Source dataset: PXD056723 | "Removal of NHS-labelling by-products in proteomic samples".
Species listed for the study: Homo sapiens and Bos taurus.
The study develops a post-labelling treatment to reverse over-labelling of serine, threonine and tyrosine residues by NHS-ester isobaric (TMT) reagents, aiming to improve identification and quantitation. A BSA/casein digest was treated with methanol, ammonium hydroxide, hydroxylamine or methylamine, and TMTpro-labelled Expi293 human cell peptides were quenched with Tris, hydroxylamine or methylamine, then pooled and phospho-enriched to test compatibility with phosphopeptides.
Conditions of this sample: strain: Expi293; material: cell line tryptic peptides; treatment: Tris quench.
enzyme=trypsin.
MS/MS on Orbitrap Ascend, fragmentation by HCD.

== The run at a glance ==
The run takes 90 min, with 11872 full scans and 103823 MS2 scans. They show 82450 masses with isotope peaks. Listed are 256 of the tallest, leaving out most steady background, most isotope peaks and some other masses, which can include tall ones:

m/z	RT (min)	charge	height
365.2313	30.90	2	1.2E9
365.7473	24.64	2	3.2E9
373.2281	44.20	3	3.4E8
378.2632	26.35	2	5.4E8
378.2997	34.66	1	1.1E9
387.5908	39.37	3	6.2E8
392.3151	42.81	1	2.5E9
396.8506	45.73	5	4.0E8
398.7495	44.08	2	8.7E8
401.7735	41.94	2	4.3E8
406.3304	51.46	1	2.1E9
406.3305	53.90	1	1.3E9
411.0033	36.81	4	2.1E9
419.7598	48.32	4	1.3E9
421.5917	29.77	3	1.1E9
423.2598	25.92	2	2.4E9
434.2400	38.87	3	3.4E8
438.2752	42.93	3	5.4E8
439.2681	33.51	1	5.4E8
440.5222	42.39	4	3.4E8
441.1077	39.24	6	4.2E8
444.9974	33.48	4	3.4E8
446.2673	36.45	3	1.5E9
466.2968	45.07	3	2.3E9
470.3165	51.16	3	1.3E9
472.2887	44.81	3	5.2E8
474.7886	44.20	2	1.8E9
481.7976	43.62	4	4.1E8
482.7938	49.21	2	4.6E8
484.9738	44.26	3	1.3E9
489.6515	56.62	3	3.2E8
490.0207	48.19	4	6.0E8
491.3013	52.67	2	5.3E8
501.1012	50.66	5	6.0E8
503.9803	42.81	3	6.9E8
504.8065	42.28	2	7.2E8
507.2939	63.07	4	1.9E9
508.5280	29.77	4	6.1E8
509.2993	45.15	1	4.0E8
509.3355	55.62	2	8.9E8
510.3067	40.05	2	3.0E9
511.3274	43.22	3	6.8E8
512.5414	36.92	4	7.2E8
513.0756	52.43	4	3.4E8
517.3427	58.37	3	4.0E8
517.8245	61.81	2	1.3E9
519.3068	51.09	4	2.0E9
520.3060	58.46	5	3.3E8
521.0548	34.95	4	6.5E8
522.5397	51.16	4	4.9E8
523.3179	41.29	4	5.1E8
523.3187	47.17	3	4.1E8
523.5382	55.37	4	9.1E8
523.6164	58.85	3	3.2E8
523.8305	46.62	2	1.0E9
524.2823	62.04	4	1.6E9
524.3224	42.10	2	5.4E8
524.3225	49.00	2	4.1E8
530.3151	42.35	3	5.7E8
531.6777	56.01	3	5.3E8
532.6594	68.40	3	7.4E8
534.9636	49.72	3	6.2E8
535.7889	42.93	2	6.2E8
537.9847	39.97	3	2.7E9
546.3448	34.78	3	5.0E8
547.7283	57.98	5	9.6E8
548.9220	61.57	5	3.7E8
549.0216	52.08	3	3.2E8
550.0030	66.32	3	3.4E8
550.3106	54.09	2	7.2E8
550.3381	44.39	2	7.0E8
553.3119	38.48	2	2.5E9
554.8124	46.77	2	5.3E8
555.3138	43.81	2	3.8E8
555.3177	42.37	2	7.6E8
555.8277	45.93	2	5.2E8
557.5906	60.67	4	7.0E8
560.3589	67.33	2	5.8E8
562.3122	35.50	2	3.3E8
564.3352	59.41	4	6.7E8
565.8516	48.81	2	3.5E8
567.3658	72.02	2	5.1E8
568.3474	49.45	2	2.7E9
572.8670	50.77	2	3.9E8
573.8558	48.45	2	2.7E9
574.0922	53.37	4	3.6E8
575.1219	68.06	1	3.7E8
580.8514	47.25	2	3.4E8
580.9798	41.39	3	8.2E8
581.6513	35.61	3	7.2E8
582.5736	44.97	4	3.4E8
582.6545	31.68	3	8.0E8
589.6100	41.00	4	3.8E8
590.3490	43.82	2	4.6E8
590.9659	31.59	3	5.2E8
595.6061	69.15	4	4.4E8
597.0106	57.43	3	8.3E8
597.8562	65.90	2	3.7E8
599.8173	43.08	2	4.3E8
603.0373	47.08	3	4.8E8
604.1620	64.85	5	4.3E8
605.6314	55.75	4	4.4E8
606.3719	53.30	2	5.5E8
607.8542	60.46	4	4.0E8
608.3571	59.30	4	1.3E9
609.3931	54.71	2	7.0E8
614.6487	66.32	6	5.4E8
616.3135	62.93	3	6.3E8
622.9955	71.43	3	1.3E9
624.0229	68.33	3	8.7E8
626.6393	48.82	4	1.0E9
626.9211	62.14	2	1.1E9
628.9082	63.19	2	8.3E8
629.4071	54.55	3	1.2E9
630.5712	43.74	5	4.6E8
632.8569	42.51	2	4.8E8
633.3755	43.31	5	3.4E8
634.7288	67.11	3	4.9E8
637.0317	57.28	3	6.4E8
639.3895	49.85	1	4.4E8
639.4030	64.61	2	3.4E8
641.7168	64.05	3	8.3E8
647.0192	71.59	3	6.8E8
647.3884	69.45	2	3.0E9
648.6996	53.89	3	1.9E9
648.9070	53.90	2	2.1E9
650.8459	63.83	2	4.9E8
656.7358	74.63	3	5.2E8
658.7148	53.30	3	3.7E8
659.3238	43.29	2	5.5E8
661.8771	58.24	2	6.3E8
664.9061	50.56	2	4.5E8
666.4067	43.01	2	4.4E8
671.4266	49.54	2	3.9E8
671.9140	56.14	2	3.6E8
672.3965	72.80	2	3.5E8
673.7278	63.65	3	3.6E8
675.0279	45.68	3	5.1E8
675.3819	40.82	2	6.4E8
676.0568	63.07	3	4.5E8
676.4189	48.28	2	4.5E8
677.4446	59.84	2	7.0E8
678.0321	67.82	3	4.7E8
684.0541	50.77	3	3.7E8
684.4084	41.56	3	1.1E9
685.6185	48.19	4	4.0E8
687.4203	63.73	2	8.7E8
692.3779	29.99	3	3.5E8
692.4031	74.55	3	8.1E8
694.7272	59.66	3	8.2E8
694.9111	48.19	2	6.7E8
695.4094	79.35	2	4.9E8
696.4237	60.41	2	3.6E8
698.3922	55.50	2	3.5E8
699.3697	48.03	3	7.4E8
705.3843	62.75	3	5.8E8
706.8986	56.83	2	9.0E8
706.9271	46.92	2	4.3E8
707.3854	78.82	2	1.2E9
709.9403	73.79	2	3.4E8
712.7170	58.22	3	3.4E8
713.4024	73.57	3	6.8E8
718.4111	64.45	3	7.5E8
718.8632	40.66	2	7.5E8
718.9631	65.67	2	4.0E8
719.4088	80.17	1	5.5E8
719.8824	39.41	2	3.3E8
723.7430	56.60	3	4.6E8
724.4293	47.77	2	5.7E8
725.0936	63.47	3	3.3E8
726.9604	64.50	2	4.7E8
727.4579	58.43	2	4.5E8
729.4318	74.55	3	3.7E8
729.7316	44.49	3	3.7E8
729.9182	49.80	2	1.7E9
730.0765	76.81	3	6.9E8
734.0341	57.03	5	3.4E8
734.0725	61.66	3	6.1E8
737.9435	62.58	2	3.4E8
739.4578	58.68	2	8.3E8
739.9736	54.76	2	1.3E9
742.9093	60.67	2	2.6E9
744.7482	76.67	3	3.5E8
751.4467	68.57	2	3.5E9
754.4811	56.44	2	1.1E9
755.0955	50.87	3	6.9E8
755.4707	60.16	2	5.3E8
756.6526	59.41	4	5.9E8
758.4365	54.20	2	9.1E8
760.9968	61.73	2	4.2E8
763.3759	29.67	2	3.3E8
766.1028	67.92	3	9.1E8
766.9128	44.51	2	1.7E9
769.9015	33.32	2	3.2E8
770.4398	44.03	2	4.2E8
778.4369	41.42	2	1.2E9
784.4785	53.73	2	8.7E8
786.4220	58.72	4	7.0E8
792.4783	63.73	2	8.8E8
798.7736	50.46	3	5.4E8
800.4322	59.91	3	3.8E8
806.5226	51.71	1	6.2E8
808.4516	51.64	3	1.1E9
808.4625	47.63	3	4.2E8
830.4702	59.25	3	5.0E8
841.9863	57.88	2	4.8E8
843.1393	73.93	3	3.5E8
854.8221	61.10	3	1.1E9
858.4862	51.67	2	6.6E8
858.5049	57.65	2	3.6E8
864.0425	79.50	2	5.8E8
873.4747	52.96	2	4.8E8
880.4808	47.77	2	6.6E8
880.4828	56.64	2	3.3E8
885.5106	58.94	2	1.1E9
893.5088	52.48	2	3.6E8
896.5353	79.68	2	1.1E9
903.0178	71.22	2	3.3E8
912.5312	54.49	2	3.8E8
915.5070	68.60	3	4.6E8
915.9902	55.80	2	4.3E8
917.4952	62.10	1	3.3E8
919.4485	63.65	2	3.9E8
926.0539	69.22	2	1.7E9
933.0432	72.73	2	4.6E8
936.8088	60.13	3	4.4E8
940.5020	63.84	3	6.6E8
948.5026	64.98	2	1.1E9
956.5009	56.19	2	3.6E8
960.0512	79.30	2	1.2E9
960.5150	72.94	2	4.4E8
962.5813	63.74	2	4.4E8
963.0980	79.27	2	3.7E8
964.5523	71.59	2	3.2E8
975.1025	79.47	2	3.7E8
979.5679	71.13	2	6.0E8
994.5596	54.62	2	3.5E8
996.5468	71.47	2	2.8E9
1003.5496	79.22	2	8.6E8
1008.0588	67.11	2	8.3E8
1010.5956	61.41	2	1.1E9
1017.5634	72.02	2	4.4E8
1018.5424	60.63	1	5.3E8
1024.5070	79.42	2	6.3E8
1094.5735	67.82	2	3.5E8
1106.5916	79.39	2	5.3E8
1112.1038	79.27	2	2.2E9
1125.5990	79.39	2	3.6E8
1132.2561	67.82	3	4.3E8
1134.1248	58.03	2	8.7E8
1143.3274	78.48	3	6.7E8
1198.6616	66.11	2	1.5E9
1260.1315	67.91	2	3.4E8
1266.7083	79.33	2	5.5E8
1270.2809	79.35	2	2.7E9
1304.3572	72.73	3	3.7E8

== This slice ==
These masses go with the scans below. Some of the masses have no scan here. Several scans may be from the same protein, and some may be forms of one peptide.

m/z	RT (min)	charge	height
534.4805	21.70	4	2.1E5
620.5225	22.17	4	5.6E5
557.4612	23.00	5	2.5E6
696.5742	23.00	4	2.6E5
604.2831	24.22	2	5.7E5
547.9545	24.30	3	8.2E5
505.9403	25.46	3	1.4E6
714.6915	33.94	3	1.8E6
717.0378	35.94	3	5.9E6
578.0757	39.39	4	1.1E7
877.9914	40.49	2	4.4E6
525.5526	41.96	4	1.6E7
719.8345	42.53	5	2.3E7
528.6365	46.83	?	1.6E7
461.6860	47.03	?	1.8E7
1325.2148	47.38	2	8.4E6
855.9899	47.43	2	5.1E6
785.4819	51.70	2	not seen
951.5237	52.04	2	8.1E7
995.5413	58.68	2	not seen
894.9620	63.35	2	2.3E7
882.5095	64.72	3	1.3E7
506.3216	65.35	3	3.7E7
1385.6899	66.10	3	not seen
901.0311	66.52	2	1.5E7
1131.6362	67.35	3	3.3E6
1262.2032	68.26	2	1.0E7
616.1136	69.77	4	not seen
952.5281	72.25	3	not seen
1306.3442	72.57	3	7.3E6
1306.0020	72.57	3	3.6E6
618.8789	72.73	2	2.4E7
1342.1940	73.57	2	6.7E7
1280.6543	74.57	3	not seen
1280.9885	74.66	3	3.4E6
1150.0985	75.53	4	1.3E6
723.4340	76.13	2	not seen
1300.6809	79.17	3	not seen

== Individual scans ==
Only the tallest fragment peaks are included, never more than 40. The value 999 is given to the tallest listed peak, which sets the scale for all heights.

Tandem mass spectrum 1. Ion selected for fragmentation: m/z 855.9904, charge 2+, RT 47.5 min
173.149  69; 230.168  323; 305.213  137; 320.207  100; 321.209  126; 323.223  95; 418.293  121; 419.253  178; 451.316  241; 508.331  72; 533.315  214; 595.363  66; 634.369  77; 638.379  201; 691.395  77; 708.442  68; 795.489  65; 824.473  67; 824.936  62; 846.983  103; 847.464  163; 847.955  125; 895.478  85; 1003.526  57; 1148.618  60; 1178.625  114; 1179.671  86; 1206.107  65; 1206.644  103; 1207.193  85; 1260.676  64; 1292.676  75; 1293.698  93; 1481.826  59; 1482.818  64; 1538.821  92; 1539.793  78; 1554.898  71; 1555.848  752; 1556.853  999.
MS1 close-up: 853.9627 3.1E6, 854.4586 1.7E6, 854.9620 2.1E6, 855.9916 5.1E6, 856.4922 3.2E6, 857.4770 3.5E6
Fragment ions:
451.316 y1 +K[TMTpro]
508.331 y2 +G
595.363 y3 +S
708.442 y4 +L
795.489 y5 +S
1293.698 y10
418.293 b1 +[TMTpro]-L
533.315 b2 +D
634.369 b3 +T
691.395 b4 +G
1003.526 b7 +PQS
1260.676 b10 +LSG
846.983 precursor-18^2
847.464 precursor-17^2
305.213 cleaved tag
Interpretation: [TMTpro]-LDTGPQSLSGK[TMTpro] (confident)
Protein: General transcription factor IIF subunit 1 (GTF2F1, P35269)

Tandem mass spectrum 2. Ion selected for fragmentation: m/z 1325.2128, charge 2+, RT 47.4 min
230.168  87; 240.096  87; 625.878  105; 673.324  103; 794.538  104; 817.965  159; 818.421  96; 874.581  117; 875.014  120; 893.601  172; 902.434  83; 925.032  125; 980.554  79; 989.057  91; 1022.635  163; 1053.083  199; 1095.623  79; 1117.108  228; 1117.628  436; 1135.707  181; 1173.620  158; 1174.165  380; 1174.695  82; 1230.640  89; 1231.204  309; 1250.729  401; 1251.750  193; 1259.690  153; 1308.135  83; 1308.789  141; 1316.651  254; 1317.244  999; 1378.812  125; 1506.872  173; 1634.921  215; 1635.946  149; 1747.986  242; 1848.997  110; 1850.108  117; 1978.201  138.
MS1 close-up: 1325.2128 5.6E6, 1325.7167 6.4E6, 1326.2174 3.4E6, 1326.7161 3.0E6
Fragment ions:
673.324 y6
902.434 y8 +TQ
794.538 b2 +[TMTpro]-GK[TMTpro]
893.601 b3 +V
1022.635 b4 +E
1135.707 b5 +I
1250.729 b6 +D
1378.812 b7 +Q
1506.872 b8 +Q
1634.921 b9 +Q
817.965 b9^2
1747.986 b10 +L
925.032 b11^2 +T
989.057 b12^2 +Q
1053.083 b13^2 +Q
1117.108 b14^2 +Q
980.554 b12-17^2
Interpretation: [TMTpro]-GK[TMTpro]VEIDQQQLTQQQLNGN (confident)
Protein: PHD finger protein 6 (PHF6, Q8IWS0)

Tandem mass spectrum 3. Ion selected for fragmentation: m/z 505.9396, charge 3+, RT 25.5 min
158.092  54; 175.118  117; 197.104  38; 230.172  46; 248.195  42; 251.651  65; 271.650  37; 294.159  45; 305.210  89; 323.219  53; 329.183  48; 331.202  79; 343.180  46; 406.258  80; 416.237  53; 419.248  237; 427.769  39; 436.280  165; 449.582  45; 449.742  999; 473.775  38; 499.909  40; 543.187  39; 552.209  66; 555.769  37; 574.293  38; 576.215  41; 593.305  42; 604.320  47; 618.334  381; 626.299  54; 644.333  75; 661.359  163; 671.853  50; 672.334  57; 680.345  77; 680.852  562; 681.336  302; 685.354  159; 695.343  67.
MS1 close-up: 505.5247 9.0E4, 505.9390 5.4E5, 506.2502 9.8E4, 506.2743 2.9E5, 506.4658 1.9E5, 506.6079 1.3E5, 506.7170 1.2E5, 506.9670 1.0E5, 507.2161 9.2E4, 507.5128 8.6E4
Fragment ions:
175.118 y1 +R
331.202 y3 +VG
685.354 y6 +PQE
343.180 y6^2
449.742 y8^2 +GR
555.769 y10^2 +PD
406.258 b1 +[TMTpro]-T
618.334 b3 +PD
416.237 b5^2 +GR
593.305 b8^2 +PQE
158.092 y1-17
305.210 cleaved tag
Interpretation: [TMTpro]-TPDGRPQEVGR (confident)
Protein: Integrin alpha-5 (ITGA5, P08648)

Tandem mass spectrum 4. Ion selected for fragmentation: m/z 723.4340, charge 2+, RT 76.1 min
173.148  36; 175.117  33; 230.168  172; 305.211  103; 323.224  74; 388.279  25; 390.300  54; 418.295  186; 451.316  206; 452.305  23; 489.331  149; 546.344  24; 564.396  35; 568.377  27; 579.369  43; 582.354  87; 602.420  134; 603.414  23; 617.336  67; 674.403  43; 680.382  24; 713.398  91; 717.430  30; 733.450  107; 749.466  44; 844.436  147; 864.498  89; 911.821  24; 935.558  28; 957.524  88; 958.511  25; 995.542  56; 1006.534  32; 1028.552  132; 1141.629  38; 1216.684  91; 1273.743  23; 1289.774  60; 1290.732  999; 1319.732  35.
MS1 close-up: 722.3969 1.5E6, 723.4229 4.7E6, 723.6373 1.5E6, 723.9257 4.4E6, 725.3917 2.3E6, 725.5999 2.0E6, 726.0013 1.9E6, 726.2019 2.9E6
Fragment ions:
451.316 y1 +K[TMTpro]
582.354 y2 +M
713.398 y3 +M
844.436 y4 +M
957.524 y5 +I
1028.552 y6 +A
418.295 b1 +[TMTpro]-L
489.331 b2 +A
602.420 b3 +I
733.450 b4 +M
864.498 b5 +M
995.542 b6 +M
390.300 a1
305.211 cleaved tag
Interpretation: [TMTpro]-LAIMMMK[TMTpro] (fairly confident)
Protein: Pescadillo homolog (PES1, O00541)

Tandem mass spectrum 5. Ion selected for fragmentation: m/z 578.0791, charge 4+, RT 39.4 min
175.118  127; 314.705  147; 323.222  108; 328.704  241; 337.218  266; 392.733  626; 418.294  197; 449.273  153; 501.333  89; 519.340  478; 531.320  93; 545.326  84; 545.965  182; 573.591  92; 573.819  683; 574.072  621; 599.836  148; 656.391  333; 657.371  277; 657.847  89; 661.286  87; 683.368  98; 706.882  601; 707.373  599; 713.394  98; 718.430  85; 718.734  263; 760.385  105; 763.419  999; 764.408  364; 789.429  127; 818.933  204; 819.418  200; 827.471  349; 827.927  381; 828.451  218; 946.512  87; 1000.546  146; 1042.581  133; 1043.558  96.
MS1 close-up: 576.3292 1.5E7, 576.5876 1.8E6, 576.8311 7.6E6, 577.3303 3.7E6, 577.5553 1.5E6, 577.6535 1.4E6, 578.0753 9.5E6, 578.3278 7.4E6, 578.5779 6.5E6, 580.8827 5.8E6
Fragment ions:
175.118 y1 +R
531.320 y5
1042.581 y10
599.836 y11^2 +R
706.882 y13^2 +VD
763.419 y14^2 +I
827.471 y15^2 +Q
946.512 y17^2 +TH
418.294 b1 +[TMTpro]-I
519.340 b2 +T
656.391 b3 +H
328.704 b3^2
392.733 b4^2 +Q
449.273 b5^2 +I
818.933 y15-17^2
501.333 b2-18
573.819 precursor-17^4
574.072 precursor-17^4 iso1
Interpretation: [TMTpro]-ITHQIVDRPGQQTSVIGR (confident)
Protein: Pescadillo homolog (PES1, O00541)

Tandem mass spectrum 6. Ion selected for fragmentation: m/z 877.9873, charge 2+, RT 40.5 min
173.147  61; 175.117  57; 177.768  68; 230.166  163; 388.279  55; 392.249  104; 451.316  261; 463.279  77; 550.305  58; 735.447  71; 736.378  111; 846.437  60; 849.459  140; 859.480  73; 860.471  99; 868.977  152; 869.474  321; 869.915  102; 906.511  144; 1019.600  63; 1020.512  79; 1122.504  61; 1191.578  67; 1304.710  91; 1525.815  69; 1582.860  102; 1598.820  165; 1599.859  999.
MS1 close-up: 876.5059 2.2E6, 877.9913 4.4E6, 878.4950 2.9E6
Fragment ions:
451.316 y1 +K[TMTpro]
735.447 y4 +GNI
906.511 y6 +GN
1019.600 y7 +L
392.249 b1 +[TMTpro]-S
463.279 b2 +A
550.305 b3 +S
736.378 b5 +GE
849.459 b6 +L
1020.512 b8 +GN
1191.578 b10 +GN
868.977 precursor-18^2
869.474 precursor-17^2
Interpretation: [TMTpro]-SASGELGNGNIK[TMTpro] (confident)
Protein: Proliferating cell nuclear antigen (PCNA, P12004)

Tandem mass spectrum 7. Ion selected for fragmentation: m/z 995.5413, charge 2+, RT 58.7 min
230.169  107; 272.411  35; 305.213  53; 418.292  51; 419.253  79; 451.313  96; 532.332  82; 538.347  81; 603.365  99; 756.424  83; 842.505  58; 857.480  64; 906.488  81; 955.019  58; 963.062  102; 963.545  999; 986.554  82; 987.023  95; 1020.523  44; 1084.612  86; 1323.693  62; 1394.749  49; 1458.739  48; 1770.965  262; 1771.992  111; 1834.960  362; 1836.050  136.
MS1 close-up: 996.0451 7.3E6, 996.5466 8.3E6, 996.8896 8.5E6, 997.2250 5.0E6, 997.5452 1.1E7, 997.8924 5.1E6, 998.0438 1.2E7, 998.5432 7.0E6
Fragment ions:
451.313 y1 +K[TMTpro]
538.347 y2 +S
756.424 y4 +SM
857.480 y5 +T
1084.612 y7 +NL
1458.739 y11
419.253 b1 +[TMTpro]-N
532.332 b2 +L
603.365 b3 +A
906.488 b6 +M[Oxidation]GV
1020.523 b7 +N
1394.749 y11-64
963.545 precursor-64^2
986.554 precursor-18^2
987.023 precursor-17^2
305.213 cleaved tag
Interpretation: [TMTpro]-NLAM[Oxidation]GVNLTSMSK[TMTpro] (confident)
Protein: Proliferating cell nuclear antigen (PCNA, P12004)

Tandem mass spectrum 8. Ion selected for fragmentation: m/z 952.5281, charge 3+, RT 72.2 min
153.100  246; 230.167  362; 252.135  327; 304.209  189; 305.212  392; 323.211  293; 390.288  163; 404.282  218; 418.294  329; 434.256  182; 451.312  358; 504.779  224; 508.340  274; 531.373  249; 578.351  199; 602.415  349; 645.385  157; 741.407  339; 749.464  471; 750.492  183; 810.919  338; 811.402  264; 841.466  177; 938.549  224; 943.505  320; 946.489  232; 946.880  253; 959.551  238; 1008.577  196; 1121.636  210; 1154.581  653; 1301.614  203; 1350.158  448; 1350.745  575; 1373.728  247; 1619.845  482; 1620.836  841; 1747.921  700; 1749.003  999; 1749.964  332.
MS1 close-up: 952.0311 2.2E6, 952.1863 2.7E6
Fragment ions:
304.209 y2^2 +K[TMTpro]R
1619.845 y10
404.282 b1 +[TMTpro]-V
578.351 b3 +SS
741.407 b4 +Y
1008.577 b7 +PVA
1121.636 b8 +L
305.212 cleaved tag
1620.836 y10 iso1
Interpretation: [TMTpro]-VSSYPVALIPGQFQEYYK[TMTpro]R with an M+2 precursor (leaning) or [TMTpro]-VSSYPVALIPGQFQ[Deamidated]EYYK[TMTpro]R with an M+1 precursor (doubtful) or [TMTpro]-VSSYPVALIPGQ[Deamidated]FQEYYK[TMTpro]R with an M+1 precursor (doubtful)
A deamidated peptide is hard to tell from a heavier isotope of the unmodified one.
Protein: PHD finger protein 10 (PHF10, Q8WUB8), if the peptide is right

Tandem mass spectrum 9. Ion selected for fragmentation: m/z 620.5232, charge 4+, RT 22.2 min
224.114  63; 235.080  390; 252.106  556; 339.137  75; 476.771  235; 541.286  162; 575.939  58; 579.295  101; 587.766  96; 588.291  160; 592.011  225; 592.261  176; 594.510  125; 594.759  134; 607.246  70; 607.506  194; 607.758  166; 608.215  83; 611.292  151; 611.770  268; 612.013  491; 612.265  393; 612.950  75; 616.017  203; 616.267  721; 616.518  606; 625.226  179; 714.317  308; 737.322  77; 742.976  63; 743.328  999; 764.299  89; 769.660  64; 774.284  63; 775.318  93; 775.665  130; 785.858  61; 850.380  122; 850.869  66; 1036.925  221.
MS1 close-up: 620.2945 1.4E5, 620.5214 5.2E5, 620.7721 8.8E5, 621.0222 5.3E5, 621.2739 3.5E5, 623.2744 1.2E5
Fragment ions:
476.771 y5^2
541.286 y6^2 +E
575.939 y11^3
714.317 y15^3
743.328 y16^3 +S
592.011 y17^4 +H
252.106 b2 +NH
339.137 b3 +S
625.226 b6 +GND
235.080 b2-17
224.114 a2
616.017 precursor-18^4
616.267 precursor-17^4
592.261 y17^4 iso1
616.518 precursor-17^4 iso1
Interpretation: NHSGNDERDEEDEERESK[TMTpro] (tentative)
Protein: PHD finger protein 6 (PHF6, Q8IWS0), if the peptide is right

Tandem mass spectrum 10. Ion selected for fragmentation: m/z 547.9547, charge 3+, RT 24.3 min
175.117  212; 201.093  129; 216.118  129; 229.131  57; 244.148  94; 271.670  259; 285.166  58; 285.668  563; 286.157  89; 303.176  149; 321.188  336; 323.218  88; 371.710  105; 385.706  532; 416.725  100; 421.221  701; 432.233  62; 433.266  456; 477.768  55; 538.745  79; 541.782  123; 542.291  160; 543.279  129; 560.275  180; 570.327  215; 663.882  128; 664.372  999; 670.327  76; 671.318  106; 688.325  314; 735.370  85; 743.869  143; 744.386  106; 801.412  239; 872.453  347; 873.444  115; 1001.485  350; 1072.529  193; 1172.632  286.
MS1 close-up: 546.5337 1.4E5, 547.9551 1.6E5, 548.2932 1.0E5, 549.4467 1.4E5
Fragment ions:
175.117 y1 +R
303.176 y2 +Q
560.275 y4 +QE
688.325 y5 +Q
801.412 y6 +L
872.453 y7 +A
1001.485 y8 +E
1072.529 y9 +A
433.266 b1 +[TMTpro]-Q
570.327 b2 +H
285.668 b2^2
321.188 b3^2 +A
385.706 b4^2 +E
421.221 b5^2 +A
477.768 b6^2 +L
285.166 y2-18
670.327 y5-18
671.318 y5-17
Interpretation: [TMTpro]-QHAEALQQEQR (confident)
Protein: TRAF3-interacting protein 1 (TRAF3IP1, Q8TDR0)

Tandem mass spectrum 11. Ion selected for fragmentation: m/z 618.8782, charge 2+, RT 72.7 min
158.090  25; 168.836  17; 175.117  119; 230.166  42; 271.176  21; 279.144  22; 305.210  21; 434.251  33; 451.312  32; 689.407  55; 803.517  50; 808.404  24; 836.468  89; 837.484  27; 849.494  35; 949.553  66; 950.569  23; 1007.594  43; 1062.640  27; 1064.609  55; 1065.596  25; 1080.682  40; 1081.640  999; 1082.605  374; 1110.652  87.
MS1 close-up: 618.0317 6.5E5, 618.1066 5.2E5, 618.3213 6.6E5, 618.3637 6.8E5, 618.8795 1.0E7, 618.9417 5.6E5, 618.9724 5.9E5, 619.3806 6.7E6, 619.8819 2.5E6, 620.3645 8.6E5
Fragment ions:
175.117 y1 +R
803.517 y7
434.251 b1 +[TMTpro]-E
689.407 b4 +ALA
836.468 b5 +F
949.553 b6 +I
1062.640 b7 +I
158.090 y1-17
271.176 y2-17
305.210 cleaved tag
Interpretation: [TMTpro]-EALAFIIR (confident)
Protein: Pescadillo homolog (PES1, O00541)

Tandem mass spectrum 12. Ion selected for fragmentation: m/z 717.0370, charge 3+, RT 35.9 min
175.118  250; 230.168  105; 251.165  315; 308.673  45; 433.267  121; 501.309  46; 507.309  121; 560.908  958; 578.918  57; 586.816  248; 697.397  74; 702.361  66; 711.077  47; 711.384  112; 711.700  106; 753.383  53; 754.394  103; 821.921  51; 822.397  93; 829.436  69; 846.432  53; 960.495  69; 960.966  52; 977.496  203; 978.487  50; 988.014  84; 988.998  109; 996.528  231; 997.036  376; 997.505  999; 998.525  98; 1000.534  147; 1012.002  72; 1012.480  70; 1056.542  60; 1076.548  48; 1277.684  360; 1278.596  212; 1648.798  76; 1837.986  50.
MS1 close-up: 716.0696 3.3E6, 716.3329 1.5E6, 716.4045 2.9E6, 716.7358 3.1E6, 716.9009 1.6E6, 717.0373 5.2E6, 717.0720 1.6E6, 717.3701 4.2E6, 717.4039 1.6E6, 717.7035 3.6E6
Fragment ions:
175.118 y1 +R
251.165 y4^2 +AVR
846.432 y7 +TED
586.816 y10^2 +VQV
821.921 y15^2
507.309 b2 +[TMTpro]-TT
977.496 b7
1076.548 b8 +V
1648.798 b13
988.014 b16^2 +AVR
1056.542 y9-17
Interpretation: [TMTpro]-TTPNSGDVQVTEDAVRR (fairly confident)
Protein: General transcription factor IIF subunit 1 (GTF2F1, P35269)

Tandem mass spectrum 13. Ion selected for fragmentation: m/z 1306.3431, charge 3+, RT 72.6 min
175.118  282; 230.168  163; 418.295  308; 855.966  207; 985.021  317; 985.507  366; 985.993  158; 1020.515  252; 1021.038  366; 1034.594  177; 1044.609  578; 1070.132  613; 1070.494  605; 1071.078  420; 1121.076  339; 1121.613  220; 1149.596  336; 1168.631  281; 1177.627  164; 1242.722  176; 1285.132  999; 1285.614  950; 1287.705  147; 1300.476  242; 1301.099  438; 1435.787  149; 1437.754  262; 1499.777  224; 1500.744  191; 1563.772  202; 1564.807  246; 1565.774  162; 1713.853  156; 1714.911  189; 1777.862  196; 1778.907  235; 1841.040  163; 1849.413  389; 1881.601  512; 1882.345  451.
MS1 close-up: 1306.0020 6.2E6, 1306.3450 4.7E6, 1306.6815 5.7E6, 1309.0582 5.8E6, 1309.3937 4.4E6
Fragment ions:
175.118 y1 +R
1044.609 y9
1287.705 y11 +NE
1563.772 y13 +EM[Oxidation]
418.295 b1 +[TMTpro]-L
1034.594 b7
1149.596 b8 +D
855.966 b10^2 +K[TMTpro]E
985.021 b12^2 +EE
1020.515 b13^2 +A
1499.777 y13-64
1168.631 b16-17^2
Interpretation: [TMTpro]-LSQTSNVDK[TMTpro]EEEAVTIEM[Oxidation]NEPVQLTFALR with an M+1 precursor (fairly confident)
Protein: Proliferating cell nuclear antigen (PCNA, P12004)

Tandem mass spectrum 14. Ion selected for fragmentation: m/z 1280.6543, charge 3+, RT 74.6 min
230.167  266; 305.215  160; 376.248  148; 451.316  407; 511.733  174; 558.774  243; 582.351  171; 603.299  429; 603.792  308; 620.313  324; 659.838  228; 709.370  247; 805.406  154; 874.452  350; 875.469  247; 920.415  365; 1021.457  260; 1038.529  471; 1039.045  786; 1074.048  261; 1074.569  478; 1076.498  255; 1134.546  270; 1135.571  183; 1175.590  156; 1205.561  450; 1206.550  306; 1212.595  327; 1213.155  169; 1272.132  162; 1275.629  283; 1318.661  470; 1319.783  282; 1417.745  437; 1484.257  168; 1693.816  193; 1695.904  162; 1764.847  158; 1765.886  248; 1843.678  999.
Fragment ions:
451.316 y1 +K[TMTpro]
582.351 y2 +M
874.452 y4 +YE
1076.498 y6 +SD
1175.590 y7 +V
1038.529 y12^2
1074.048 y13^2 +A
376.248 b1 +[TMTpro]-A
620.313 b3 +ED
805.406 b5 +NA
920.415 b6 +D
1021.457 b7 +T
1134.546 b8 +L
1205.561 b9 +A
1318.661 b10 +L
1417.745 b11 +V
1693.816 b13 +FE
1764.847 b14 +A
Interpretation: [TMTpro]-AEDNADTLALVFEAPNQEK[TMTpro]VSDYEMK[TMTpro] (confident)
Protein: Proliferating cell nuclear antigen (PCNA, P12004)

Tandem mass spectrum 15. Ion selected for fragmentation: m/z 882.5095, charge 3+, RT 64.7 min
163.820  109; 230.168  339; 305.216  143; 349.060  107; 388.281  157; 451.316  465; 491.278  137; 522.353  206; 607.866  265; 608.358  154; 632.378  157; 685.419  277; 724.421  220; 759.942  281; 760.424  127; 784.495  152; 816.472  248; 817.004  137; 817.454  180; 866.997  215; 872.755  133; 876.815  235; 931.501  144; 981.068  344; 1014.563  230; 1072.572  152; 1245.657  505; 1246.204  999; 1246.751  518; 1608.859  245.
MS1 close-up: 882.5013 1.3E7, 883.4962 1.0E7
Fragment ions:
451.316 y1 +K[TMTpro]
522.353 y2 +A
685.419 y3 +Y
784.495 y4 +V
1014.563 y6 +TE
491.278 b2 +[TMTpro]-GE
724.421 b8^2
759.942 b9^2 +A
816.472 b10^2 +L
866.997 b11^2 +T
981.068 b13^2 +EV
305.216 cleaved tag
Interpretation: [TMTpro]-GEPEK[TMTpro]LGQALTEVYAK[TMTpro] (confident)
Protein: Vigilin (HDLBP, Q00341)

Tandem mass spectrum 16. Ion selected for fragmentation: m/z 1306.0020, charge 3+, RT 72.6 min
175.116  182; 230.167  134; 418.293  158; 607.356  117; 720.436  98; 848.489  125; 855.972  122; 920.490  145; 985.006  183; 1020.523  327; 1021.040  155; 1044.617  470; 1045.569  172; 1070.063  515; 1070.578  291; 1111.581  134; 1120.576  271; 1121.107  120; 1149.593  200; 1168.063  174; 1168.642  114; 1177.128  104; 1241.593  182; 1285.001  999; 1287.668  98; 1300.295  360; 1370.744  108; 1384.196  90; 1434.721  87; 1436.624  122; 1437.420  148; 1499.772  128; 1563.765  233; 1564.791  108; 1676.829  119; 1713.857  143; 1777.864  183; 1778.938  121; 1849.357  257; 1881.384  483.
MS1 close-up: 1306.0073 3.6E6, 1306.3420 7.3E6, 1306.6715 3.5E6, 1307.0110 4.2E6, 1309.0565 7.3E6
Fragment ions:
175.116 y1 +R
607.356 y5
720.436 y6 +L
848.489 y7 +Q
1044.617 y9 +PV
1434.721 y12 +M[Oxidation]NE
1563.765 y13 +E
1676.829 y14 +I
1168.063 y20^2
1384.196 y21^2 +K[TMTpro]
418.293 b1 +[TMTpro]-L
1149.593 b8
855.972 b10^2 +K[TMTpro]E
920.490 b11^2 +E
985.006 b12^2 +E
1020.523 b13^2 +A
1070.063 b14^2 +V
1120.576 b15^2 +T
1177.128 b16^2 +I
1499.772 y13-64
1111.581 b15-18^2
Interpretation: [TMTpro]-LSQTSNVDK[TMTpro]EEEAVTIEM[Oxidation]NEPVQLTFALR (confident)
Protein: Proliferating cell nuclear antigen (PCNA, P12004)

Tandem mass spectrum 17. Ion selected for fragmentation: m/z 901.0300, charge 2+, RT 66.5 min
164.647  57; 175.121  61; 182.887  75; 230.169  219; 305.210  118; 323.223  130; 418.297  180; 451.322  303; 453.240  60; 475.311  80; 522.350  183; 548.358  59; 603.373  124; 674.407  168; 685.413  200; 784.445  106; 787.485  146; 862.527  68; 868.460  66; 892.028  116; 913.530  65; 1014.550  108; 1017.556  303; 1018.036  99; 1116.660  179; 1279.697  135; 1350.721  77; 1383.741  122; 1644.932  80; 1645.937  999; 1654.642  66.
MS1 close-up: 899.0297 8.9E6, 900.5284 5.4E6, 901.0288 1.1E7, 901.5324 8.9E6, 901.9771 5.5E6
Compared with scan 15, the neutral mass is about 844.46 Da lighter. The peaks in common include that scan's y1, y2, y3 and y6.
Fragment ions:
451.322 y1 +K[TMTpro]
522.350 y2 +A
685.413 y3 +Y
913.530 y5 +EV
1014.550 y6 +T
1383.741 y10
418.297 b1 +[TMTpro]-L
475.311 b2 +G
603.373 b3 +Q
674.407 b4 +A
787.485 b5 +L
1116.660 b8 +TEV
1279.697 b9 +Y
1350.721 b10 +A
892.028 precursor-18^2
305.210 cleaved tag
Interpretation: [TMTpro]-LGQALTEVYAK[TMTpro] (confident)
Protein: Vigilin (HDLBP, Q00341)

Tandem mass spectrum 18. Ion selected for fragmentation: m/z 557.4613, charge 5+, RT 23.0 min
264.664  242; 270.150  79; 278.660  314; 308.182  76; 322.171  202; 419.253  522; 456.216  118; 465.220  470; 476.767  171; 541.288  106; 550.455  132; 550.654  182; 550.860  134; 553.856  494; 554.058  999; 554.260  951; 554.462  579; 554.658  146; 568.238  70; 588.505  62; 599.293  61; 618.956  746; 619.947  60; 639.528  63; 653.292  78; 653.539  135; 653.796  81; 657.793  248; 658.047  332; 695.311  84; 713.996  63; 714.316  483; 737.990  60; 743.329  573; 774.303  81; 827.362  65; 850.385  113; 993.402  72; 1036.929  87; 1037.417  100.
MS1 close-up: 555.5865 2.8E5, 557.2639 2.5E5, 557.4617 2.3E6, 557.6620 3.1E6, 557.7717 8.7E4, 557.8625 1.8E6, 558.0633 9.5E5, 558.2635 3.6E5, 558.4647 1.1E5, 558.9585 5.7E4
Fragment ions:
476.767 y5^2
541.288 y6^2 +E
618.956 y12^3
695.311 y14^3 +ND
714.316 y15^3 +G
743.329 y16^3 +S
419.253 b1 +[TMTpro]-N
278.660 b2^2 +H
465.220 b6^2
568.238 b12^3
456.216 b6-18^2
553.856 precursor-18^5
554.058 precursor-17^5
554.260 precursor-17^5 iso1
554.462 precursor-17^5 iso2
554.658 precursor-17^5 iso3
Interpretation: [TMTpro]-NHSGNDERDEEDEERESK[TMTpro] (fairly confident)
Protein: PHD finger protein 6 (PHF6, Q8IWS0)

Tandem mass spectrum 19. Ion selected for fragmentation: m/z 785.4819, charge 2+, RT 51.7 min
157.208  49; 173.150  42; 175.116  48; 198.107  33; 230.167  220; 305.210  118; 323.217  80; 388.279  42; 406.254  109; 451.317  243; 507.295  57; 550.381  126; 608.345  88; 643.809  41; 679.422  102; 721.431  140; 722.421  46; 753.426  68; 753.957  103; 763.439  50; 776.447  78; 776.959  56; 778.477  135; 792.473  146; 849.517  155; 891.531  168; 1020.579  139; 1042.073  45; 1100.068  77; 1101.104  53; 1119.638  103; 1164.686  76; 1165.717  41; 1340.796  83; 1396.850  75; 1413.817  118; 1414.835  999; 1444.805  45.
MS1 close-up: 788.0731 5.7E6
Fragment ions:
451.317 y1 +K[TMTpro]
550.381 y2 +V
679.422 y3 +E
778.477 y4 +V
849.517 y5 +A
1164.686 y8 +TTI
406.254 b1 +[TMTpro]-T
507.295 b2 +T
608.345 b3 +T
721.431 b4 +I
792.473 b5 +A
891.531 b6 +V
1020.579 b7 +E
1119.638 b8 +V
776.959 precursor-17^2
305.210 cleaved tag
Interpretation: [TMTpro]-TTTIAVEVK[TMTpro] (fairly confident)
Protein: Vigilin (HDLBP, Q00341)

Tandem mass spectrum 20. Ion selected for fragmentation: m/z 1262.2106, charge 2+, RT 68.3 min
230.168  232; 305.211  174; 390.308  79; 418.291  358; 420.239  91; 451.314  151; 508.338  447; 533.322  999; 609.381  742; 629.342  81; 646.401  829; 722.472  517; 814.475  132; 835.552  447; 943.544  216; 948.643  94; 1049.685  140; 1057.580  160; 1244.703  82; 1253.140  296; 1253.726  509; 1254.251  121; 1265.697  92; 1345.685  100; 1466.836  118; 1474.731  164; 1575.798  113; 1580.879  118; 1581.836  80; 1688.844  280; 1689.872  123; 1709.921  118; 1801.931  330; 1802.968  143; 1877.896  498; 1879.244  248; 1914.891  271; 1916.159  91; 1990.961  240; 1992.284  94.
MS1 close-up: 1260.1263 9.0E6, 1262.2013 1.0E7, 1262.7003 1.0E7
Fragment ions:
451.314 y1 +K[TMTpro]
508.338 y2 +G
609.381 y3 +T
722.472 y4 +I
835.552 y5 +I
948.643 y6 +I
1049.685 y7 +T
1466.836 y11
1580.879 y12 +N
1709.921 y13 +E
418.291 b1 +[TMTpro]-I
533.322 b2 +D
646.401 b3 +L
943.544 b6 +PAE
1057.580 b7 +N
1345.685 b10 +SNS
1474.731 b11 +E
1575.798 b12 +T
1688.844 b13 +I
1801.931 b14 +I
390.308 a1
305.211 cleaved tag
Interpretation: [TMTpro]-IDLPAENSNSETIIITGK[TMTpro] (fairly confident)
Protein: Vigilin (HDLBP, Q00341)

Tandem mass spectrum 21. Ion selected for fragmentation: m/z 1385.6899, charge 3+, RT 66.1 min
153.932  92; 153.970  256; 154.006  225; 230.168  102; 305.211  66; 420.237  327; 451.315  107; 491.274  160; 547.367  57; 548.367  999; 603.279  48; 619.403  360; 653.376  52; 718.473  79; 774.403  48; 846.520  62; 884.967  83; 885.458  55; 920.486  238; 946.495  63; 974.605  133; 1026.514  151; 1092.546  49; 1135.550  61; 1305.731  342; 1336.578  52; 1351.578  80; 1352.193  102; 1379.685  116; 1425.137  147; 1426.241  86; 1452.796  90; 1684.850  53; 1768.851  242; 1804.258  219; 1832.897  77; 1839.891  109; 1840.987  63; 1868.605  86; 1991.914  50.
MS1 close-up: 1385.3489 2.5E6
Fragment ions:
451.315 y1 +K[TMTpro]
548.367 y2 +P
619.403 y3 +A
718.473 y4 +V
846.520 y5 +Q
974.605 y7 +GA
1305.731 y10 +PSF
653.376 y10^2
1452.796 y11 +F
420.237 b1 +[TMTpro]-D
491.274 b2 +A
774.403 b4 +PW
946.495 b6 +TA
884.967 b11^2
920.486 b12^2 +A
1026.514 b14^2 +PD
1135.550 b16^2 +MS
1425.137 b21^2
1379.685 precursor-17^3
305.211 cleaved tag
Interpretation: [TMTpro]-DAPWTASSSEK[TMTpro]APDMSSSEEFPSFGAQVAPK[TMTpro] with an M+1 precursor (confident)
Protein: Vigilin (HDLBP, Q00341)

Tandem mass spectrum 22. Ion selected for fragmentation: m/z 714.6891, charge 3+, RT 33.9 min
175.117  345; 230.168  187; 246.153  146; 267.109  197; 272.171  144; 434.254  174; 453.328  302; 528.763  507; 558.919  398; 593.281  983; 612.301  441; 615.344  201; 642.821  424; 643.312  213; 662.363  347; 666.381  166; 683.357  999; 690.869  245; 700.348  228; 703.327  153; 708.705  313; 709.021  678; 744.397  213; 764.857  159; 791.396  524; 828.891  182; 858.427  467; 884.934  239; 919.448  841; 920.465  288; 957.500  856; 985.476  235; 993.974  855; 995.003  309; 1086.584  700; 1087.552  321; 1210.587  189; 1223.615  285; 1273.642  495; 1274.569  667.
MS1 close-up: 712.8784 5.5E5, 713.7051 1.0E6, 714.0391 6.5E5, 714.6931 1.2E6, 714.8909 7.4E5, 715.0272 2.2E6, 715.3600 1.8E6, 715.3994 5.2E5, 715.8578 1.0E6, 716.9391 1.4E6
Fragment ions:
175.117 y1 +R
246.153 y2 +A
615.344 y5 +QLQ
744.397 y6 +E
858.427 y7 +N
957.500 y8 +V
1223.615 y10 +HE
612.301 y10^2
434.254 b1 +[TMTpro]-E
662.363 b3 +VE
791.396 b4 +E
919.448 b5 +Q
528.763 b6^2 +H
593.281 b7^2 +E
642.821 b8^2 +V
884.934 b12^2
708.705 precursor-18^3
709.021 precursor-17^3
Interpretation: [TMTpro]-EVEEQHEVNEQLQAR (confident)
Protein: Cingulin (CGN, Q9P2M7)

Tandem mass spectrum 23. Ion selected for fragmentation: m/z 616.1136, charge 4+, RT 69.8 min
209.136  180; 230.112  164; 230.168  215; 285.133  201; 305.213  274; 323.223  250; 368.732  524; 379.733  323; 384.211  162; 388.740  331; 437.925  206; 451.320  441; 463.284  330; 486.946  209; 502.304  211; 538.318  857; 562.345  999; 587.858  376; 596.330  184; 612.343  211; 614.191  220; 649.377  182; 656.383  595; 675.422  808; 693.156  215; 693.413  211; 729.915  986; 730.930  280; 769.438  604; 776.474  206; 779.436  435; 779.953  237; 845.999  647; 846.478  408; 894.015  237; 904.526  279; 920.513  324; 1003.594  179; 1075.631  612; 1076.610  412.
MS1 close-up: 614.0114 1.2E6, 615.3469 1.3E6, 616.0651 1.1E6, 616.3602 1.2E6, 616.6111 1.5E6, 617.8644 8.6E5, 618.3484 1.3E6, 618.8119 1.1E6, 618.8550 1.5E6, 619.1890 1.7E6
Fragment ions:
451.320 y1 +K[TMTpro]
368.732 y3^2 +ER
1075.631 y6 +PLE
538.318 y6^2
587.858 y7^2 +V
656.383 y8^2 +H
437.925 y8^3
729.915 y9^2 +F
486.946 y9^3
779.436 y10^2 +V
894.015 y12^2 +TQ
596.330 y12^3
463.284 b2 +[TMTpro]-AS
562.345 b3 +V
675.422 b4 +I
776.474 b5 +T
904.526 b6 +Q
1003.594 b7 +V
230.112 int. TQ
285.133 int. FH
305.213 cleaved tag
Interpretation: [TMTpro]-ASVITQVFHVPLEERK[TMTpro] (confident)
Protein: Vigilin (HDLBP, Q00341)

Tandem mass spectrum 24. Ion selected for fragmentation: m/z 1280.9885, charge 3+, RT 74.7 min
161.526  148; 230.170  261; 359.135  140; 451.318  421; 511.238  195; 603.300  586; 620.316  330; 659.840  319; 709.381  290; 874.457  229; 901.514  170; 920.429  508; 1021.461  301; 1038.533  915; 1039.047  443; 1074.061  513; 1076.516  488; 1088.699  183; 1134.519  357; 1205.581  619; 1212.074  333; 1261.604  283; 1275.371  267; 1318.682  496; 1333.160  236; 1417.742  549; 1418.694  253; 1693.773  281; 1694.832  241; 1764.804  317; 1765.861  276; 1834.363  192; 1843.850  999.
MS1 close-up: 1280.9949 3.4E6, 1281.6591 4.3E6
Fragment ions:
451.318 y1 +K[TMTpro]
874.457 y4 +YEM
1076.516 y6 +SD
1038.533 y12^2
1074.061 y13^2 +A
620.316 b3 +[TMTpro]-AED
920.429 b6 +NAD
1021.461 b7 +T
1205.581 b9 +LA
1318.682 b10 +L
1417.742 b11 +V
Interpretation: [TMTpro]-AEDNADTLALVFEAPNQEK[TMTpro]VSDYEMK[TMTpro] with an M+1 precursor (fairly confident)
Protein: Proliferating cell nuclear antigen (PCNA, P12004)

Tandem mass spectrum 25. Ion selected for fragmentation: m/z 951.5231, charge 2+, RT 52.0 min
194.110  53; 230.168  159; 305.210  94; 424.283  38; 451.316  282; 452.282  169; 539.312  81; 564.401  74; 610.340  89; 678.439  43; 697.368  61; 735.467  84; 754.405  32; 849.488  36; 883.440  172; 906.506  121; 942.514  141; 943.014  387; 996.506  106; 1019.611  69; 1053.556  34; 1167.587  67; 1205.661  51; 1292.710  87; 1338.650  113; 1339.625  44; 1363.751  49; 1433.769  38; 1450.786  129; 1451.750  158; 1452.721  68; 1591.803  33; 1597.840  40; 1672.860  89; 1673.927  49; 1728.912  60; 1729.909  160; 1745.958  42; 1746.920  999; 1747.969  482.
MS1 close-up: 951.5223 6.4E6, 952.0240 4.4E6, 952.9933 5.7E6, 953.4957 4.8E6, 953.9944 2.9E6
Relative to scan 6, the neutral mass is about 147.07 Da heavier. Shared peaks include scan 6's y1 and y7. Moved by the same mass: that scan's b1 to 539.312 (b2 here), b2 to 610.340 (b3 here), b3 to 697.368 (b4 here), b5 to 883.440 (b6 here), b8 to 1167.587 (b9 here).
Fragment ions:
451.316 y1 +K[TMTpro]
564.401 y2 +I
678.439 y3 +N
735.467 y4 +G
1019.611 y7 +LGN
1205.661 y9 +GE
1292.710 y10 +S
1363.751 y11 +A
1450.786 y12 +S
452.282 b1 +[TMTpro]-F
539.312 b2 +S
610.340 b3 +A
697.368 b4 +S
754.405 b5 +G
883.440 b6 +E
1053.556 b8 +LG
1167.587 b9 +N
1338.650 b11 +GN
1451.750 b12 +I
1433.769 y12-17
424.283 a1
942.514 precursor-18^2
943.014 precursor-17^2
305.210 cleaved tag
Interpretation: [TMTpro]-FSASGELGNGNIK[TMTpro] (confident)
Protein: Proliferating cell nuclear antigen (PCNA, P12004)

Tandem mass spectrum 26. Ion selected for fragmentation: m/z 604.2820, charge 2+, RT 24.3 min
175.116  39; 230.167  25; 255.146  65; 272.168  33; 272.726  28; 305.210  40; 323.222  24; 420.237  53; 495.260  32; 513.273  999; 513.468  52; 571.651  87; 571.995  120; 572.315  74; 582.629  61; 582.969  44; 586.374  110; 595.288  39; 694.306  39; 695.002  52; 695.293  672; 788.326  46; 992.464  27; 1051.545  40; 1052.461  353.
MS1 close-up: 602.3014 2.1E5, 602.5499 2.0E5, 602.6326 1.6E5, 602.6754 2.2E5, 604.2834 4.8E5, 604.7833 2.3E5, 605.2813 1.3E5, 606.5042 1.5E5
Fragment ions:
175.116 y1 +R
272.168 y2 +P
513.273 y5 +PGS
788.326 y7 +C[Carbamidomethyl]D
420.237 b1 +[TMTpro]-D
695.293 b3 +C[Carbamidomethyl]D
255.146 y2-17
495.260 y5-18
305.210 cleaved tag
Interpretation: [TMTpro]-DC[Carbamidomethyl]DPGSPR (confident)
Protein: Vigilin (HDLBP, Q00341)

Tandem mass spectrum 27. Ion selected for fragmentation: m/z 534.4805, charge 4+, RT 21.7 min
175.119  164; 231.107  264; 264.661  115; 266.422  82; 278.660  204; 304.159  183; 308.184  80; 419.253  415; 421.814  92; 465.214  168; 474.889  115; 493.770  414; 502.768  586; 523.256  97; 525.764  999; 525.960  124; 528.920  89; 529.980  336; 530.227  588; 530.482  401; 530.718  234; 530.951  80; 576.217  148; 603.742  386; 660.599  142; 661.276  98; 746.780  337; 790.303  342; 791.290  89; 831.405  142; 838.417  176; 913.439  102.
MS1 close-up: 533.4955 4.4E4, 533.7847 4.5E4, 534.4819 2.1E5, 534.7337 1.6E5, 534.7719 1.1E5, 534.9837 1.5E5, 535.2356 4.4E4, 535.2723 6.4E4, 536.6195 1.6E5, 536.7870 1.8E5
Fragment ions:
175.119 y1 +R
304.159 y2 +E
603.742 y9^2
746.780 y12^2 +GND
790.303 y13^2 +S
419.253 b1 +[TMTpro]-N
278.660 b2^2 +H
529.980 precursor-18^4
530.227 precursor-17^4
530.482 precursor-17^4 iso1
Interpretation: [TMTpro]-NHSGNDERDEEDEER (fairly confident)
Protein: PHD finger protein 6 (PHF6, Q8IWS0)

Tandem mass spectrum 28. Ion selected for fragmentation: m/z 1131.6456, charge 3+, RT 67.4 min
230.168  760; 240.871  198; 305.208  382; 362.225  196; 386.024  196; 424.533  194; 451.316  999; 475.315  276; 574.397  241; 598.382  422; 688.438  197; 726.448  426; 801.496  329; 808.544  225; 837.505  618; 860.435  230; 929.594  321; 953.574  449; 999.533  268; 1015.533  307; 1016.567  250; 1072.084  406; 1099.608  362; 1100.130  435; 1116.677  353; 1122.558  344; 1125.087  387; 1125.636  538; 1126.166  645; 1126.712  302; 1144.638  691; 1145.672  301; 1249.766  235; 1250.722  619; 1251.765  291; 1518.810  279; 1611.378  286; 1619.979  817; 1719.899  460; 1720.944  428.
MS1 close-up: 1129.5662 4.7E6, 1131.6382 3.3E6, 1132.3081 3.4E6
Fragment ions:
451.316 y1 +K[TMTpro]
598.382 y2 +F
726.448 y3 +Q
953.574 y5 +NI
1250.722 y8 +PSL
1719.899 y12
475.315 b2 +[TMTpro]-GL
574.397 b3 +V
688.438 b4 +N
801.496 b5 +L
1144.638 b9
837.505 b11^2 +PK[TMTpro]
1072.084 b15^2
1125.636 precursor-18^3
999.533 int. PK[TMTpro]PEEN
Interpretation: [TMTpro]-GLVNLQSGAPK[TMTpro]PEENPSLNIQFK[TMTpro] (fairly confident)
Protein: AP-3 complex subunit mu-1 (AP3M1, Q9Y2T2)

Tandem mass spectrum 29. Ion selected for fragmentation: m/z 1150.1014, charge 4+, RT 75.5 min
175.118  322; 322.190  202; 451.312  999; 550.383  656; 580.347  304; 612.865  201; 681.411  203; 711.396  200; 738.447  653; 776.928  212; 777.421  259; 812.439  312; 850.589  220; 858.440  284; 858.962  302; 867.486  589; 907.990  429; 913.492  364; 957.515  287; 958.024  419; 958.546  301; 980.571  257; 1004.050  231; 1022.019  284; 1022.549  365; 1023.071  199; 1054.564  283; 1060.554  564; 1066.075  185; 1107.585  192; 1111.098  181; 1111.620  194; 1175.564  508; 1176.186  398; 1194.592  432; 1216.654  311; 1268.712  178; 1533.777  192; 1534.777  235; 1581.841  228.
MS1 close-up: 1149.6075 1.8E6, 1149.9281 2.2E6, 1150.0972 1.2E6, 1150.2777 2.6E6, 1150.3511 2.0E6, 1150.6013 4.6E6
Fragment ions:
451.312 y1 +K[TMTpro]
550.383 y2 +V
738.447 y4 +GM
867.486 y5 +E
980.571 y6 +I
1004.050 b12^2
1054.564 b13^2 +T
1111.098 b14^2 +L
Interpretation: [TMTpro]-VHIEFTEGEDK[TMTpro]ITLEGPTEDVNVAQEQIEGMVK[TMTpro] (tentative)
Protein: Vigilin (HDLBP, Q00341), if the peptide is right

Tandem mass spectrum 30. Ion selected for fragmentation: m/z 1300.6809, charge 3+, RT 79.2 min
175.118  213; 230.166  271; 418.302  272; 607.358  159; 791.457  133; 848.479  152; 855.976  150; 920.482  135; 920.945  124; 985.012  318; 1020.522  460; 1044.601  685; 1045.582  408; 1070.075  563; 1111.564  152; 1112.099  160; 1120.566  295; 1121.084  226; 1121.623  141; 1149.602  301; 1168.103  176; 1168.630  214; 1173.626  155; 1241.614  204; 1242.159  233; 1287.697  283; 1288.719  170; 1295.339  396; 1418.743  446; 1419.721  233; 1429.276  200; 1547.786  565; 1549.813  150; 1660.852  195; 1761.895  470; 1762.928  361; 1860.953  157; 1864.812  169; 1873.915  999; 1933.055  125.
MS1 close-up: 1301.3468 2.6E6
Compared with scan 16, this peptide measures about 15.96 Da lighter. Recurring here: that scan's b8, b10^2, b12^2, b13^2, b14^2, y1, y5 and y9. Shifted by that mass: that scan's y12 to 1418.743, y13 to 1547.786, y14 to 1660.852.
Fragment ions:
175.118 y1 +R
607.358 y5
1044.601 y9
1287.697 y11 +NE
1418.743 y12 +M
1547.786 y13 +E
1660.852 y14 +I
1761.895 y15 +T
1860.953 y16 +V
418.302 b1 +[TMTpro]-L
1149.602 b8
791.457 b9^2 +K[TMTpro]
855.976 b10^2 +E
985.012 b12^2 +EE
1020.522 b13^2 +A
1070.075 b14^2 +V
1112.099 b15-17^2
1168.630 b16-17^2
1419.721 b20-18^2
1762.928 b26-17^2
Interpretation: [TMTpro]-LSQTSNVDK[TMTpro]EEEAVTIEMNEPVQLTFALR (confident)
Protein: Proliferating cell nuclear antigen (PCNA, P12004)

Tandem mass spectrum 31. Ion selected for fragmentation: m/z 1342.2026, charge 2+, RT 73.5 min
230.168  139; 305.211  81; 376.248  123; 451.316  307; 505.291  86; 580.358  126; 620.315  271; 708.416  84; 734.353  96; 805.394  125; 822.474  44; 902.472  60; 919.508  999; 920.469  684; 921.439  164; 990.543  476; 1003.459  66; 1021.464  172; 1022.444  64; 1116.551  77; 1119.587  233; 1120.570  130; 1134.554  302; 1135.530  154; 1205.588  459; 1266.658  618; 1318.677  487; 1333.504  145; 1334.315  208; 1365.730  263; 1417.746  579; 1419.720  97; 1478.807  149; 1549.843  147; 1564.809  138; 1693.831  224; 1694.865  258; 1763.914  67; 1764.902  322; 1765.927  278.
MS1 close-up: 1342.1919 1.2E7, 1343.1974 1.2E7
Relative to scan 14, the neutral mass is about 1156.55 Da lighter. Recurring here: that scan's b5, b7, b8, b9, b10, b11, b13 and y1.
Fragment ions:
451.316 y1 +K[TMTpro]
580.358 y2 +E
708.416 y3 +Q
919.508 y5 +PN
990.543 y6 +A
1119.587 y7 +E
1266.658 y8 +F
1365.730 y9 +V
1478.807 y10 +L
1549.843 y11 +A
376.248 b1 +[TMTpro]-A
505.291 b2 +E
620.315 b3 +D
734.353 b4 +N
805.394 b5 +A
1021.464 b7 +DT
1134.554 b8 +L
1205.588 b9 +A
1318.677 b10 +L
1417.746 b11 +V
1564.809 b12 +F
1693.831 b13 +E
1764.902 b14 +A
1003.459 b7-18
1116.551 b8-18
305.211 cleaved tag
Interpretation: [TMTpro]-AEDNADTLALVFEAPNQEK[TMTpro] (confident)
Protein: Proliferating cell nuclear antigen (PCNA, P12004)

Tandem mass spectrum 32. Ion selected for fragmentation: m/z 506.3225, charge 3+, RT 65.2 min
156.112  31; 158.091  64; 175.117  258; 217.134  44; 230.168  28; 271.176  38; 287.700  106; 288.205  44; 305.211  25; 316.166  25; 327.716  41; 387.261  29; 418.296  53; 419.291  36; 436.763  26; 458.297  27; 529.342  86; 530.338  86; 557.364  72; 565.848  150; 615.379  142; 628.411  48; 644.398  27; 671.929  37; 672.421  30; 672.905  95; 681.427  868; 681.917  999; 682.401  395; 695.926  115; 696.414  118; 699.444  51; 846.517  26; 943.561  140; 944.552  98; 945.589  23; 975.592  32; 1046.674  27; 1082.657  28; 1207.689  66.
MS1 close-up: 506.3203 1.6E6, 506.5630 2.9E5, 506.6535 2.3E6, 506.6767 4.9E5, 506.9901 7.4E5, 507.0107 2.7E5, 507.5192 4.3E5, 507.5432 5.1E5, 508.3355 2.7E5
Fragment ions:
175.117 y1 +R
288.205 y2 +L
458.297 y4 +AV
529.342 y5 +A
628.411 y6 +V
699.444 y7 +A
846.517 y8 +F
943.561 y9 +P
418.296 b1 +[TMTpro]-I
287.700 b2^2 +R
530.338 b7^2
565.848 b8^2 +A
615.379 b9^2 +V
671.929 b10^2 +L
158.091 y1-17
271.176 y2-17
1082.657 y10-17
557.364 b2-17
327.716 b3-17^2
436.763 b5-17^2
316.166 int. PFA
305.211 cleaved tag
Interpretation: [TMTpro]-IRPFAVAAVLR (confident)
Protein: Phenylalanine--tRNA ligase beta subunit (FARSB, Q9NSD9)

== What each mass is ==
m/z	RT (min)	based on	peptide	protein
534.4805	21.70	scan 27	[TMTpro]-NHSGNDERDEEDEER	PHF6
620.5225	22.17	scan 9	NHSGNDERDEEDEERESK[TMTpro] (uncertain)	PHF6, if the peptide is right
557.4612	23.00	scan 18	[TMTpro]-NHSGNDERDEEDEERESK[TMTpro]	PHF6
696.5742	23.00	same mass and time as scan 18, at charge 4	[TMTpro]-NHSGNDERDEEDEERESK[TMTpro]	PHF6
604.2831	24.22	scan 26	[TMTpro]-DC[Carbamidomethyl]DPGSPR	HDLBP
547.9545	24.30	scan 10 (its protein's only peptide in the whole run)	[TMTpro]-QHAEALQQEQR	TRAF3IP1 (rests on one peptide)
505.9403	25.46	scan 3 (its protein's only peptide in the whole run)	[TMTpro]-TPDGRPQEVGR	ITGA5 (rests on one peptide)
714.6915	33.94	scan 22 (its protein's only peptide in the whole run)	[TMTpro]-EVEEQHEVNEQLQAR	CGN (rests on one peptide)
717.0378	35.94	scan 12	[TMTpro]-TTPNSGDVQVTEDAVRR	GTF2F1
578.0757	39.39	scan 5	[TMTpro]-ITHQIVDRPGQQTSVIGR	PES1
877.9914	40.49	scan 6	[TMTpro]-SASGELGNGNIK[TMTpro]	PCNA
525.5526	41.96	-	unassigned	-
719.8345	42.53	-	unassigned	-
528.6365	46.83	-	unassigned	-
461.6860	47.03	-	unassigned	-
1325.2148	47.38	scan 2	[TMTpro]-GK[TMTpro]VEIDQQQLTQQQLNGN	PHF6
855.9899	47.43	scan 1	[TMTpro]-LDTGPQSLSGK[TMTpro]	GTF2F1
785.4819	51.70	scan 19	[TMTpro]-TTTIAVEVK[TMTpro]	HDLBP
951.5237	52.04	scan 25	[TMTpro]-FSASGELGNGNIK[TMTpro]	PCNA
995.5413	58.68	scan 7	[TMTpro]-NLAM[Oxidation]GVNLTSMSK[TMTpro]	PCNA
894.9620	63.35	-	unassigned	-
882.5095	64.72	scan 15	[TMTpro]-GEPEK[TMTpro]LGQALTEVYAK[TMTpro]	HDLBP
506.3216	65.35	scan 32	[TMTpro]-IRPFAVAAVLR	FARSB
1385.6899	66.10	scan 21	[TMTpro]-DAPWTASSSEK[TMTpro]APDMSSSEEFPSFGAQVAPK[TMTpro] with an M+1 precursor	HDLBP
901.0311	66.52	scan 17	[TMTpro]-LGQALTEVYAK[TMTpro]	HDLBP
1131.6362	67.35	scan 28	[TMTpro]-GLVNLQSGAPK[TMTpro]PEENPSLNIQFK[TMTpro]	AP3M1
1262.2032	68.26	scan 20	[TMTpro]-IDLPAENSNSETIIITGK[TMTpro]	HDLBP
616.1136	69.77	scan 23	[TMTpro]-ASVITQVFHVPLEERK[TMTpro]	HDLBP
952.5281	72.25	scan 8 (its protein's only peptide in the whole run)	[TMTpro]-VSSYPVALIPGQFQEYYK[TMTpro]R with an M+2 precursor (uncertain)	PHF10, if the peptide is right (rests on one peptide)
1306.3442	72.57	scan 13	[TMTpro]-LSQTSNVDK[TMTpro]EEEAVTIEM[Oxidation]NEPVQLTFALR with an M+1 precursor	PCNA
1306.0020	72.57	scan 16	[TMTpro]-LSQTSNVDK[TMTpro]EEEAVTIEM[Oxidation]NEPVQLTFALR	PCNA
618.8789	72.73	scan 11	[TMTpro]-EALAFIIR	PES1
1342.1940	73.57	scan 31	[TMTpro]-AEDNADTLALVFEAPNQEK[TMTpro]	PCNA
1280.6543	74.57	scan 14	[TMTpro]-AEDNADTLALVFEAPNQEK[TMTpro]VSDYEMK[TMTpro]	PCNA
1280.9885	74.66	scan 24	[TMTpro]-AEDNADTLALVFEAPNQEK[TMTpro]VSDYEMK[TMTpro] with an M+1 precursor	PCNA
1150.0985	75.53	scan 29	[TMTpro]-VHIEFTEGEDK[TMTpro]ITLEGPTEDVNVAQEQIEGMVK[TMTpro] (uncertain)	HDLBP, if the peptide is right
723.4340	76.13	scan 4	[TMTpro]-LAIMMMK[TMTpro]	PES1
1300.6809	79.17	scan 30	[TMTpro]-LSQTSNVDK[TMTpro]EEEAVTIEMNEPVQLTFALR	PCNA

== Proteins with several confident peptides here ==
- Scans 1 and 12: 2 peptides of General transcription factor IIF subunit 1 (GTF2F1, P35269). These scans cover residues 425-435 and 445-461 of its 517 residues.
- Scans 2, 18 and 27: 3 peptides of PHD finger protein 6 (PHF6, Q8IWS0). These scans cover residues 328-345 and 348-365 of its 365 residues. Scan 9 may belong here too.
- Scans 4, 5 and 11: 3 peptides of Pescadillo homolog (PES1, O00541). These scans cover residues 341-348, 373-390 and 535-541 of its 588 residues.
- Scans 6, 7, 13, 14, 16, 24, 25, 30 and 31: 6 peptides of Proliferating cell nuclear antigen (PCNA, P12004). These scans cover residues 65-77, 92-117 and 169-210 of its 261 residues.
- Scans 15, 17, 19, 20, 21, 23 and 26: 7 peptides of Vigilin (HDLBP, Q00341). These scans cover residues 73-88, 295-303, 345-360, 615-632, 939-946 and 1230-1260 of its 1268 residues. Scan 29 may belong here too.